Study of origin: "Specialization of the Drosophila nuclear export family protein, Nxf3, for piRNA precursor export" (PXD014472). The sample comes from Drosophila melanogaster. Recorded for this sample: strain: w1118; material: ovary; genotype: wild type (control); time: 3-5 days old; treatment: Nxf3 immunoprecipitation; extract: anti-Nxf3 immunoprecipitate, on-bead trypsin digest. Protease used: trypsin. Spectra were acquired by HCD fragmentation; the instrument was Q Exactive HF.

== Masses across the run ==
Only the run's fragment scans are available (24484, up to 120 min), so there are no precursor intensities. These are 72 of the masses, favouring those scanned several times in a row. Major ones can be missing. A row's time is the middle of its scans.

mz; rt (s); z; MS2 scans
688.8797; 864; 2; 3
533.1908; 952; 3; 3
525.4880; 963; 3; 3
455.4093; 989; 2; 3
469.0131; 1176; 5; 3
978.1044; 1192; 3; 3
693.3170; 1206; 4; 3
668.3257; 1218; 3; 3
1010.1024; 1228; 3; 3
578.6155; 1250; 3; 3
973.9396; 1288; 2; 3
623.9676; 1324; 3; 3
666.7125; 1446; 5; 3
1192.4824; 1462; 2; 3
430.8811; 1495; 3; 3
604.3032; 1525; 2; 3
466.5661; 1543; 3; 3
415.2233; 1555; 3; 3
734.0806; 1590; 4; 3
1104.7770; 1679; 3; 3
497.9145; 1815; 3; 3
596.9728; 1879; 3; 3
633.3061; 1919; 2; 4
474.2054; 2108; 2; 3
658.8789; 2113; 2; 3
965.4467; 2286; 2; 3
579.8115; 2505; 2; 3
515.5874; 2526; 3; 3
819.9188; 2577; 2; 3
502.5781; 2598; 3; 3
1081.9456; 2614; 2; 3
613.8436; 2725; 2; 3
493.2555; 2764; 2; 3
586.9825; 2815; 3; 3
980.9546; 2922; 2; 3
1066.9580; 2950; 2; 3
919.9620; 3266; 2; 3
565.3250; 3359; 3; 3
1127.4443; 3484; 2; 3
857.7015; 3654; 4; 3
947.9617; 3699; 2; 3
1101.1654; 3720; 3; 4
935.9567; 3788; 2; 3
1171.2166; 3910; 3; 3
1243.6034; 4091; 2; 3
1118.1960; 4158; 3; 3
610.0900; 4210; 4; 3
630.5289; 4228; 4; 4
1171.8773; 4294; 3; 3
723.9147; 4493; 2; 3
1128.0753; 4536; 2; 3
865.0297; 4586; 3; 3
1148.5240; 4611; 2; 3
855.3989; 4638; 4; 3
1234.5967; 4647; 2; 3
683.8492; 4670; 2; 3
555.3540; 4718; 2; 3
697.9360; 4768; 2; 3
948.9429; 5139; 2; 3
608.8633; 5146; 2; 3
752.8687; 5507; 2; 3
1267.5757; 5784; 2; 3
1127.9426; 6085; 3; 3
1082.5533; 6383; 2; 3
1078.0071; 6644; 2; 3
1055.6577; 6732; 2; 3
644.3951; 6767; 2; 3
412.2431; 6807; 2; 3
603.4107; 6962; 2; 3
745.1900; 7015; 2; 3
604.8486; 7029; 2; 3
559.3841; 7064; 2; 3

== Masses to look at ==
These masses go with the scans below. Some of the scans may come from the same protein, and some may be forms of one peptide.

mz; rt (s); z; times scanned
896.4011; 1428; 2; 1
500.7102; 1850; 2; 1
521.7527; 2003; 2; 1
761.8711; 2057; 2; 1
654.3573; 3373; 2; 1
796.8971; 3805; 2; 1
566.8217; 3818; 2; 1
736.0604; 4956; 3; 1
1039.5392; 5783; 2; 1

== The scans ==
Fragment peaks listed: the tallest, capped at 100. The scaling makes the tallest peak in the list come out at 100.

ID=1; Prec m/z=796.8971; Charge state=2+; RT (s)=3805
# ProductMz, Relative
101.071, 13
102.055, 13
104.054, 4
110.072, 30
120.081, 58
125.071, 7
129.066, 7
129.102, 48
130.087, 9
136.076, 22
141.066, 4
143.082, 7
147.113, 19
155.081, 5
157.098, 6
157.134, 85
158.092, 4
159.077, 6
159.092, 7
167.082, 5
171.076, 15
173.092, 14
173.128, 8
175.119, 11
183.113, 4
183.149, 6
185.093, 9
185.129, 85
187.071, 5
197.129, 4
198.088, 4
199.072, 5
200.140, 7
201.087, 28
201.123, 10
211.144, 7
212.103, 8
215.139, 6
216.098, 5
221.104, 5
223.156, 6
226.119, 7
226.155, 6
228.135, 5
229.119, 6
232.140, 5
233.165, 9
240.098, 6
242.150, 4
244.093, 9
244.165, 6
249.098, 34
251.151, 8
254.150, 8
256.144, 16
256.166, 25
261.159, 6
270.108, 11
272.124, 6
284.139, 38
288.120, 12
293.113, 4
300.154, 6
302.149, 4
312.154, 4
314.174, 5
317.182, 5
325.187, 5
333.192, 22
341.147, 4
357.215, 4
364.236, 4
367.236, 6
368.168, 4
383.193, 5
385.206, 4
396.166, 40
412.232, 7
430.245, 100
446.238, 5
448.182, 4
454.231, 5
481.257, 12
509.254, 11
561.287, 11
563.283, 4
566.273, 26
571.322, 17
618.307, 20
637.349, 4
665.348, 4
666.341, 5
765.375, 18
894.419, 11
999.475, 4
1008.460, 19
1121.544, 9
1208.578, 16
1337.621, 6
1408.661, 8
Labelled peaks: 147.11 is y1 +K | 333.19 is y2 +W | 430.25 is y3 +P | 561.29 is y4 +M | 618.31 is y5 +G | 765.38 is y6 +F | 894.42 is y7 +E | 1008.46 is y8 +N | 1121.54 is y9 +L | 1208.58 is y10 +S | 1337.62 is y11 +E | 1408.66 is y12 +A | 185.13 is b2 +AL | 256.17 is b3 +A | 385.21 is b4 +E | 129.10 is y1-H2O | 130.09 is y1-NH3 | 412.23 is y3-H2O | 454.23 is b5-H2O | 157.13 is a2 | 357.22 is a4 | 173.09 is internal-AE-CO | 173.13 is internal-SL-CO | 183.11 is internal-SL-H2O | 200.14 is internal-LN-CO | 201.09 is internal-AE | 201.12 is internal-SL | 216.10 is internal-NE-CO | 228.14 is internal-LN | 244.09 is internal-NE | 256.14 is internal-PW-CO | 270.11 is internal-AES-H2O | 284.14 is internal-PW | 288.12 is internal-AES | 314.17 is internal-LAE | 448.18 is internal-NEFG | 102.06 is E immonium | 104.05 is M immonium | 120.08 is F immonium | 159.09 is W immonium
Best match: ALAESLNEFGMPWK (99%)
Source protein: threonine--tRNA ligase (ThrRS, Q8MRL7)

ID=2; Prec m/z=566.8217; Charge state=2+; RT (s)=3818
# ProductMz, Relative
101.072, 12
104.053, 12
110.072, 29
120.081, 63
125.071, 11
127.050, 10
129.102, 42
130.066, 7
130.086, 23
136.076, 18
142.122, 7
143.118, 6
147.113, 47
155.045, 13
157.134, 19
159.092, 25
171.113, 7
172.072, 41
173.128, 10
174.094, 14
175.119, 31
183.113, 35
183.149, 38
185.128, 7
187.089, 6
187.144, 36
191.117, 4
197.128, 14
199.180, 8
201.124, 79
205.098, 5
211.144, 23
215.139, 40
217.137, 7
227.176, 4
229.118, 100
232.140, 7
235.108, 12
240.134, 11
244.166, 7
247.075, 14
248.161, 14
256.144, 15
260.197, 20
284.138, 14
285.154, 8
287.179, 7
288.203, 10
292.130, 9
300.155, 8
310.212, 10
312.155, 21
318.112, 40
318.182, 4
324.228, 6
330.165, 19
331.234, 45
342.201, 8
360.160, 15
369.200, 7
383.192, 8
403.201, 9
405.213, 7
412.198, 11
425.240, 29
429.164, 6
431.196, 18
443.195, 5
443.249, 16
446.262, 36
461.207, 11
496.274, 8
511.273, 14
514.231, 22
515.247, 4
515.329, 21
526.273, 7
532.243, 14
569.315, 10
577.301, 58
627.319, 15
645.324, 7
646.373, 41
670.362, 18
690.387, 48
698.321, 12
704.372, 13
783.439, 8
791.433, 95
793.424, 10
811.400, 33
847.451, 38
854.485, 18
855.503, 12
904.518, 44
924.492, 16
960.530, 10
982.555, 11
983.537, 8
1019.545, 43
Labelled peaks: 147.11 is y1 +K | 260.20 is y2 +L | 331.23 is y3 +A | 446.26 is y4 +D | 577.30 is y5 +M | 690.39 is y6 +I | 791.43 is y7 +T | 904.52 is y8 +I | 1019.55 is y9 +D | 229.12 is b2 +ID | 342.20 is b3 +I | 443.25 is b4 +T | 129.10 is y1-H2O | 130.09 is y1-NH3 | 425.24 is b4-H2O | 201.12 is a2 | 300.16 is internal-DAL | 312.16 is internal-DIT-H2O | 318.11 is internal-MDA | 330.17 is internal-DIT | 360.16 is internal-IMD | 431.20 is internal-IMDA | 461.21 is internal-TIMD | 104.05 is M immonium
Best match: IDITIMDALK (99%)
Source protein: threonine--tRNA ligase (ThrRS, Q8MRL7)

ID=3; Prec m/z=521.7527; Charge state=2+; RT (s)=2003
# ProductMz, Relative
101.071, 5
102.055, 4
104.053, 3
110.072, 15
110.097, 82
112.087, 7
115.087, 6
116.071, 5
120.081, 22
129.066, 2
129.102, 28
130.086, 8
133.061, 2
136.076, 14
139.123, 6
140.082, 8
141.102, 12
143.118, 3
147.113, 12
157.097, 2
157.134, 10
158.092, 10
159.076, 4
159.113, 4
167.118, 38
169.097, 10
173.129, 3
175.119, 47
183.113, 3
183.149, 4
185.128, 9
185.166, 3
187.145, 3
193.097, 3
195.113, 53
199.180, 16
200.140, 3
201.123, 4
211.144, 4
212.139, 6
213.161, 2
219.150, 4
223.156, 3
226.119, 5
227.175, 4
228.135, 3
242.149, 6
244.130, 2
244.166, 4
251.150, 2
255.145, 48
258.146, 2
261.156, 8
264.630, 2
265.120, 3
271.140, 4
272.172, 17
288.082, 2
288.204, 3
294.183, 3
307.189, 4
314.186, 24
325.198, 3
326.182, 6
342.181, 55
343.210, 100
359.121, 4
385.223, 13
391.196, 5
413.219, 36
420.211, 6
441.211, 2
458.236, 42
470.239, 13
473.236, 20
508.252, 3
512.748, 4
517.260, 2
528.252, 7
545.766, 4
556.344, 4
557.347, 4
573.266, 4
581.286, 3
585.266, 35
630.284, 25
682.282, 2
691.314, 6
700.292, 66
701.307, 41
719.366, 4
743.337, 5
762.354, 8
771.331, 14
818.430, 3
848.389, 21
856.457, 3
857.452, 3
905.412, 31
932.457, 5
Labelled peaks: 175.12 is y1 +R | 272.17 is y2 +P | 458.24 is y4 +Q[+0.9840]G | 573.27 is y5 +D | 630.28 is y6 +G | 413.22 is b4 | 470.24 is b5 +G | 585.27 is b6 +D | 771.33 is b8 +Q[+0.9840]G | 158.09 is y1-NH3 | 255.15 is y2-NH3 | 441.21 is y4-NH3 | 385.22 is a4 | 743.34 is a8 | 512.75 is prec-H2O 2+ | 359.12 is internal-GDQ[+0.9840]G | 101.07 is Q immonium | 112.09 is R-NH3 immonium
Best match: NGQIGDQ[+0.9840]GPR (75%)
Source protein: Viking, isoform A (vkg, Q9VMV5), if the peptide is right

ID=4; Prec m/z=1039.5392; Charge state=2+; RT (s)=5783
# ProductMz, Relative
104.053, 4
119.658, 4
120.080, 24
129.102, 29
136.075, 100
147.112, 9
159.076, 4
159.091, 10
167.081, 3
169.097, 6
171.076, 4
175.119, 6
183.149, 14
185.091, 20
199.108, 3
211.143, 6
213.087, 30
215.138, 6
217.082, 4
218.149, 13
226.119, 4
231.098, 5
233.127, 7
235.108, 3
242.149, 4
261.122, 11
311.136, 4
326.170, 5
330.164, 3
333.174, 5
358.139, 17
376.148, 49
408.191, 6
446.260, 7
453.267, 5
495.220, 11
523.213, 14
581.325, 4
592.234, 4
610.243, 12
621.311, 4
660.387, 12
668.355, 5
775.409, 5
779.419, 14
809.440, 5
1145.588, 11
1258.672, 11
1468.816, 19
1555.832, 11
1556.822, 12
Labelled peaks: 147.11 is y1 +K | 218.15 is y2 +A | 333.17 is y3 +D | 446.26 is y4 +L | 660.39 is y6 +TI | 775.41 is y7 +D | 1145.59 is y10 +EQL | 1258.67 is y11 +L | 1468.82 is y13 +PI | 1555.83 is y14 +S | 213.09 is b2 +DP | 376.15 is b3 +Y | 523.21 is b4 +F | 610.24 is b5 +S | 129.10 is y1-H2O | 358.14 is b3-H2O | 592.23 is b5-H2O | 185.09 is a2 | 495.22 is a4 | 183.15 is internal-PI-CO | 211.14 is internal-PI | 215.14 is internal-TI | 217.08 is internal-DT | 233.13 is internal-PY-CO | 235.11 is internal-FS | 242.15 is internal-QL | 261.12 is internal-PY | 311.14 is internal-YF | 330.16 is internal-LDT | 408.19 is internal-PYF | 453.27 is internal-PILE | 581.33 is internal-PILEQ | 120.08 is F immonium | 136.08 is Y immonium
Best match: DPYFSPILEQLDTILDAK (99%)
Source protein: Adenylosuccinate lyase (Adsl, Q95SP9)

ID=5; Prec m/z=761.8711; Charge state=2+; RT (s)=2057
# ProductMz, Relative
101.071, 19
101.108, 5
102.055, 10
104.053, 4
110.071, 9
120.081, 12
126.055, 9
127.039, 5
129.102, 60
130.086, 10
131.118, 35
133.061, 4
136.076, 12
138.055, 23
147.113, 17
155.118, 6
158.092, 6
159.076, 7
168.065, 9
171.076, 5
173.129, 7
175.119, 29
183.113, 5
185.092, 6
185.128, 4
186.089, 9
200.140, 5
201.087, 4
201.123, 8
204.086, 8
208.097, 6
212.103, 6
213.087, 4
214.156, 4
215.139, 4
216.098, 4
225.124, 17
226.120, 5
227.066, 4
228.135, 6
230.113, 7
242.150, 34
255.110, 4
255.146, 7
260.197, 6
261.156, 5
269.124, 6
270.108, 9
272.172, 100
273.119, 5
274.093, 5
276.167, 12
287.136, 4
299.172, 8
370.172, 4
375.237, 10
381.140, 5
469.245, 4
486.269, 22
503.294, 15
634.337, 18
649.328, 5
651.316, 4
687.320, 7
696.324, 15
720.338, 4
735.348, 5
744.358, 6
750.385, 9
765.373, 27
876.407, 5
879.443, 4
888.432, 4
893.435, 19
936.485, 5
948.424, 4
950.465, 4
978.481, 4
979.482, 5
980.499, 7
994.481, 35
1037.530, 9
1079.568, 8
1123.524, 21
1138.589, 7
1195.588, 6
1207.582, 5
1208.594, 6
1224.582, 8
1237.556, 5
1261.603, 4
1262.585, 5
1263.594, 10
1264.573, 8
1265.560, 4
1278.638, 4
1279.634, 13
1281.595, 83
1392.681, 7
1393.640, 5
Labelled peaks: 175.12 is y1 +R | 276.17 is y2 +T | 375.24 is y3 +V | 503.29 is y4 +Q | 634.34 is y5 +M | 765.37 is y6 +M | 893.44 is y7 +Q | 994.48 is y8 +T | 1123.52 is y9 +E | 1224.58 is y10 +T | 1281.60 is y11 +G | 242.15 is b2 +IQ | 299.17 is b3 +G | 158.09 is y1-NH3 | 486.27 is y4-NH3 | 876.41 is y7-NH3 | 1263.59 is y11-H2O | 1264.57 is y11-NH3 | 696.32 is y12-H2O 2+ | 225.12 is b2-NH3 | 214.16 is a2 | 269.12 is internal-QGT-H2O | 287.14 is internal-QGT | 101.07 is Q immonium | 102.06 is E immonium | 104.05 is M immonium
Best match: IQGTETQMMQVTR (99%)
Source protein: Transmembrane GTPase Marf (Marf, Q7YU24)

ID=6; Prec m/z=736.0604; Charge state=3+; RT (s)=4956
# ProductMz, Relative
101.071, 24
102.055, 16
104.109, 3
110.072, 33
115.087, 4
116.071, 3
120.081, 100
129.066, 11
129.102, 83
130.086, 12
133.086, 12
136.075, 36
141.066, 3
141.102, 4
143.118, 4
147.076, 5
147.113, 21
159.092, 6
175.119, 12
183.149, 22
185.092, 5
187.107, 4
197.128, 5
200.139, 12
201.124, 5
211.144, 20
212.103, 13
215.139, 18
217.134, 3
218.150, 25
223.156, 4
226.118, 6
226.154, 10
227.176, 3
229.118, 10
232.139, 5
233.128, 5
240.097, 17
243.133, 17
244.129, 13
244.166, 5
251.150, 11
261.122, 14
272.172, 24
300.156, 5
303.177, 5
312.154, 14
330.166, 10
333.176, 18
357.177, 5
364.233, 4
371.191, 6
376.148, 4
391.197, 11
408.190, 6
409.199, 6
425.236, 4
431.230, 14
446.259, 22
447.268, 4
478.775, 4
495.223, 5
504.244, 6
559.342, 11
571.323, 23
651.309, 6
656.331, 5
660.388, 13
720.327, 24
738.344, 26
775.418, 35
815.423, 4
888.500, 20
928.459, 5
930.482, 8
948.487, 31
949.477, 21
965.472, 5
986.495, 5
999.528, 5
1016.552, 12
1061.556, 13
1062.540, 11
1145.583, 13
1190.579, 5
Compared with scan 4, this peptide measures about 128.10 Da heavier. Shared peaks include that scan's y1, y2, y3, y4, y6, y7 and y10. Moved by the same mass: that scan's b3 to 504.24 (b4 here), b4 to 651.31 (b5 here), b5 to 738.34 (b6 here).
Labelled peaks: 147.11 is y1 +K | 218.15 is y2 +A | 333.18 is y3 +D | 446.26 is y4 +L | 559.34 is y5 +I | 660.39 is y6 +T | 775.42 is y7 +D | 888.50 is y8 +L | 1016.55 is y9 +Q | 1145.58 is y10 +E | 244.13 is b2 +KD | 504.24 is b4 +PY | 651.31 is b5 +F | 738.34 is b6 +S | 948.49 is b8 +PI | 1061.56 is b9 +L | 129.10 is y1-H2O | 130.09 is y1-NH3 | 200.14 is y2-H2O | 201.12 is y2-NH3 | 999.53 is y9-NH3 | 226.12 is b2-H2O | 720.33 is b6-H2O | 409.20 is b7-H2O 2+ | 930.48 is b8-H2O | 986.50 is b17-NH3 2+ | 183.15 is internal-PI-CO | 185.09 is internal-SP | 197.13 is internal-TI-H2O | 211.14 is internal-PI | 215.14 is internal-TI | 227.18 is internal-IL | 229.12 is internal-LD | 233.13 is internal-PY-CO | 243.13 is internal-LE | 261.12 is internal-PY | 300.16 is internal-LDA | 312.15 is internal-LDT-H2O | 330.17 is internal-LDT | 357.18 is internal-QLD | 371.19 is internal-LEQ | 376.15 is internal-DPY | 408.19 is internal-PYF | 495.22 is internal-PYFS | 101.07 is Q immonium | 102.06 is E immonium | 120.08 is F immonium | 136.08 is Y immonium
Best match: KDPYFSPILEQLDTILDAK (99%)
Source protein: Adenylosuccinate lyase (Adsl, Q95SP9)

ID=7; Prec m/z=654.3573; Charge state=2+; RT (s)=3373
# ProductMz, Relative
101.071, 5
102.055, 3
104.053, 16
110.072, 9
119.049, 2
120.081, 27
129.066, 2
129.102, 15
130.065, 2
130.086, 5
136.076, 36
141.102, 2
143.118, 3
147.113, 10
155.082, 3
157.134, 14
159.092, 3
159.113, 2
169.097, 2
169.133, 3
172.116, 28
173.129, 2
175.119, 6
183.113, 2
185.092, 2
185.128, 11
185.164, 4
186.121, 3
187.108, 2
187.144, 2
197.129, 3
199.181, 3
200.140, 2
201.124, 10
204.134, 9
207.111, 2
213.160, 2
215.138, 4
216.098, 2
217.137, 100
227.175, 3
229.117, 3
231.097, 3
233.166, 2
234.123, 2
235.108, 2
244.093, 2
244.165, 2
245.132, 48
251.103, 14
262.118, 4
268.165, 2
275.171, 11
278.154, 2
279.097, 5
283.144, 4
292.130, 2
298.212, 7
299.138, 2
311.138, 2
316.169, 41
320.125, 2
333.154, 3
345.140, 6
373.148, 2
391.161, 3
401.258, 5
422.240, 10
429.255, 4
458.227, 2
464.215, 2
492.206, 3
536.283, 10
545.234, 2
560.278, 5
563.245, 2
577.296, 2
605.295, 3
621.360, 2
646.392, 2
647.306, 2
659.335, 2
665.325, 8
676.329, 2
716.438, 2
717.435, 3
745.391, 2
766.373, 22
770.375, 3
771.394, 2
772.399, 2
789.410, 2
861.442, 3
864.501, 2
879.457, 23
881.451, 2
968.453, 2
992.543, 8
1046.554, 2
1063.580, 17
Labelled peaks: 147.11 is y1 +K | 204.13 is y2 +G | 275.17 is y3 +A | 422.24 is y4 +F | 536.28 is y5 +N | 665.33 is y6 +E | 766.37 is y7 +T | 879.46 is y8 +L | 992.54 is y9 +I | 1063.58 is y10 +A | 245.13 is b2 +MI | 316.17 is b3 +A | 429.26 is b4 +I | 129.10 is y1-H2O | 130.09 is y1-NH3 | 187.11 is y2-NH3 | 861.44 is y8-H2O | 1046.55 is y10-NH3 | 217.14 is a2 | 401.26 is a4 | 101.07 is internal-AG-CO | 129.07 is internal-AG | 157.13 is internal-IA-CO | 185.13 is internal-IA | 187.14 is internal-LT-CO | 197.13 is internal-LT-H2O | 199.18 is internal-IL-CO | 215.14 is internal-LT | 216.10 is internal-EN-CO | 227.18 is internal-IL | 231.10 is internal-TE | 234.12 is internal-NF-CO | 244.09 is internal-EN | 262.12 is internal-NF | 298.21 is internal-IAI | 333.15 is internal-NFA | 345.14 is internal-TEN | 373.15 is internal-ENF-H2O | 391.16 is internal-ENF | 458.23 is internal-LTEN | 492.21 is internal-TENF | 102.06 is E immonium | 104.05 is M immonium | 120.08 is F immonium
Best match: MIAILTENFAGK (99%)
Source protein: threonine--tRNA ligase (ThrRS, Q8MRL7)

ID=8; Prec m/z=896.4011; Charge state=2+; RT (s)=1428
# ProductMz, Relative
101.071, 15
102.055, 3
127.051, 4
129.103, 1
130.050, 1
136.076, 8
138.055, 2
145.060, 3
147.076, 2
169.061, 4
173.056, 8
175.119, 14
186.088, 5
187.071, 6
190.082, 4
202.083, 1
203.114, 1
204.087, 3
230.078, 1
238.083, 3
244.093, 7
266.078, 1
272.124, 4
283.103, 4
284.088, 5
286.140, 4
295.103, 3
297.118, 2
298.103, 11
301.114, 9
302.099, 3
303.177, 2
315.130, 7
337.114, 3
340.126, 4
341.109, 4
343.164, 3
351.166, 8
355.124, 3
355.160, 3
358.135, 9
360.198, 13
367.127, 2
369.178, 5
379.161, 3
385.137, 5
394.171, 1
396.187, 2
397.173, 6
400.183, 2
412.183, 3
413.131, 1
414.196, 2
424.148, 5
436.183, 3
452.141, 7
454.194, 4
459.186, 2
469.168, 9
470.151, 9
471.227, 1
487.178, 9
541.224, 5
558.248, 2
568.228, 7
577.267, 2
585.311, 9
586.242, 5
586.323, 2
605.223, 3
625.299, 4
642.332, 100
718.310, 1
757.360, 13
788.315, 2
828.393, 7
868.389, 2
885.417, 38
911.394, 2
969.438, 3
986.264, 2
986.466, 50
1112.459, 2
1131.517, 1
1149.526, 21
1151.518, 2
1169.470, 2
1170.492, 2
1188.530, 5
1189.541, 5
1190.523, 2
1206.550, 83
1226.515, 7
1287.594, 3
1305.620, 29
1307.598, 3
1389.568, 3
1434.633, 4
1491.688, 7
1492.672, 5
Labelled peaks: 175.12 is y1 +R | 303.18 is y2 +Q | 360.20 is y3 +G | 585.31 is y5 +PQ | 642.33 is y6 +G | 757.36 is y7 +D | 828.39 is y8 +A | 885.42 is y9 +G | 986.47 is y10 +T | 1149.53 is y11 +Y | 1206.55 is y12 +G | 1305.62 is y13 +V | 1491.69 is y15 +GE | 173.06 is b2 +GD | 301.11 is b3 +Q | 358.14 is b4 +G | 487.18 is b5 +E | 586.24 is b6 +V | 471.23 is y4-NH3 | 625.30 is y6-NH3 | 868.39 is y9-NH3 | 969.44 is y10-NH3 | 1131.52 is y11-H2O | 1188.53 is y12-H2O | 283.10 is b3-H2O | 284.09 is b3-NH3 | 340.13 is b4-H2O | 341.11 is b4-NH3 | 469.17 is b5-H2O | 470.15 is b5-NH3 | 788.32 is b8-H2O | 145.06 is a2 | 459.19 is a5 | 558.25 is a6 | 169.06 is internal-GE-H2O | 186.09 is internal-QG | 187.07 is internal-GE | 244.09 is internal-DQ | 286.14 is internal-GEV | 297.12 is internal-QGE-H2O | 315.13 is internal-QGE | 343.16 is internal-GEVG | 379.16 is internal-GYTG | 414.20 is internal-QGEV | 101.07 is Q immonium | 102.06 is E immonium | 136.08 is Y immonium | 1189.54 is y12-H2O iso1
Best match: GDQGEVGYTGADGPQGQR (99%)
Source protein: Viking, isoform A (vkg, Q9VMV5)

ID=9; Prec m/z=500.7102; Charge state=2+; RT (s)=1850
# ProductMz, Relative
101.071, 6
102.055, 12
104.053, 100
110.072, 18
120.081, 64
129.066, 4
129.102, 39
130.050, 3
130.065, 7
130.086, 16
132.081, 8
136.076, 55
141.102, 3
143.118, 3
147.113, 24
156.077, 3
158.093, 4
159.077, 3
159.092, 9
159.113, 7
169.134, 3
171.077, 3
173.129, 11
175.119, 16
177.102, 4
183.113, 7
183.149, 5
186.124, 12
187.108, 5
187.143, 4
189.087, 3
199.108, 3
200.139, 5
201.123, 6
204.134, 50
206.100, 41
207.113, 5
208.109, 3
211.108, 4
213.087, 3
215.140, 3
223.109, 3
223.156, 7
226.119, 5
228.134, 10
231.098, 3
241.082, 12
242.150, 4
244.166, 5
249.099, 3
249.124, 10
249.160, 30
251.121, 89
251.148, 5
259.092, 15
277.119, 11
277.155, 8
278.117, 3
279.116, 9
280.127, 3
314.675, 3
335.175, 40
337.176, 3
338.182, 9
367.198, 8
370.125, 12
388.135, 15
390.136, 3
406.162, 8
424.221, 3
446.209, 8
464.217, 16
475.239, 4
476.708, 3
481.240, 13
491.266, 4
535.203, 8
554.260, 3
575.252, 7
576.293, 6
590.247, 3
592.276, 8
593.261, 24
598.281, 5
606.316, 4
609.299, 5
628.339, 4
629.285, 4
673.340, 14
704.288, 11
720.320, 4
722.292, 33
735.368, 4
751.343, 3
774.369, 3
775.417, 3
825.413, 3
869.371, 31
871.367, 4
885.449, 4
Labelled peaks: 147.11 is y1 +K | 204.13 is y2 +G | 335.18 is y3 +M | 464.22 is y4 +E | 593.26 is y5 +E | 869.37 is y7 +FE | 279.12 is b2 +MF | 129.10 is y1-H2O | 130.09 is y1-NH3 | 186.12 is y2-H2O | 187.11 is y2-NH3 | 446.21 is y4-H2O | 575.25 is y5-H2O | 704.29 is y6-H2O | 251.12 is a2 | 231.10 is internal-EE-CO | 241.08 is internal-EE-H2O | 249.12 is internal-FE-CO | 259.09 is internal-EE | 277.12 is internal-FE | 370.13 is internal-EEE-H2O | 388.14 is internal-EEE | 390.14 is internal-EEM | 406.16 is internal-FEE | 535.20 is internal-FEEE | 102.06 is E immonium | 104.05 is M immonium | 120.08 is F immonium
Best match: MFEEEMGK (99%)
Source protein: Protein krasavietz (kra, Q9VNE2)

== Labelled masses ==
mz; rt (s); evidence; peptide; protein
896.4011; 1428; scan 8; GDQGEVGYTGADGPQGQR; vkg
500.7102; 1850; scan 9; MFEEEMGK; kra
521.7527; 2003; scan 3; NGQIGDQ[+0.9840]GPR (uncertain); vkg, if the peptide is right
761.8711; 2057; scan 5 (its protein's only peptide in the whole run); IQGTETQMMQVTR; Marf (rests on one peptide)
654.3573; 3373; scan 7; MIAILTENFAGK; ThrRS
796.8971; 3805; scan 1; ALAESLNEFGMPWK; ThrRS
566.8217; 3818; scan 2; IDITIMDALK; ThrRS
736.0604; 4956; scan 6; KDPYFSPILEQLDTILDAK; Adsl
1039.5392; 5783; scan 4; DPYFSPILEQLDTILDAK; Adsl

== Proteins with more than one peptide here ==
- Scans 1, 2 and 7: 3 peptides of threonine--tRNA ligase (ThrRS, Q8MRL7). These scans cover residues 544-557, 570-579 and 625-636 of its 747 residues.
- Scans 4 and 6: 2 peptides of Adenylosuccinate lyase (Adsl, Q95SP9). These scans cover residues 424-442 of its 481 residues.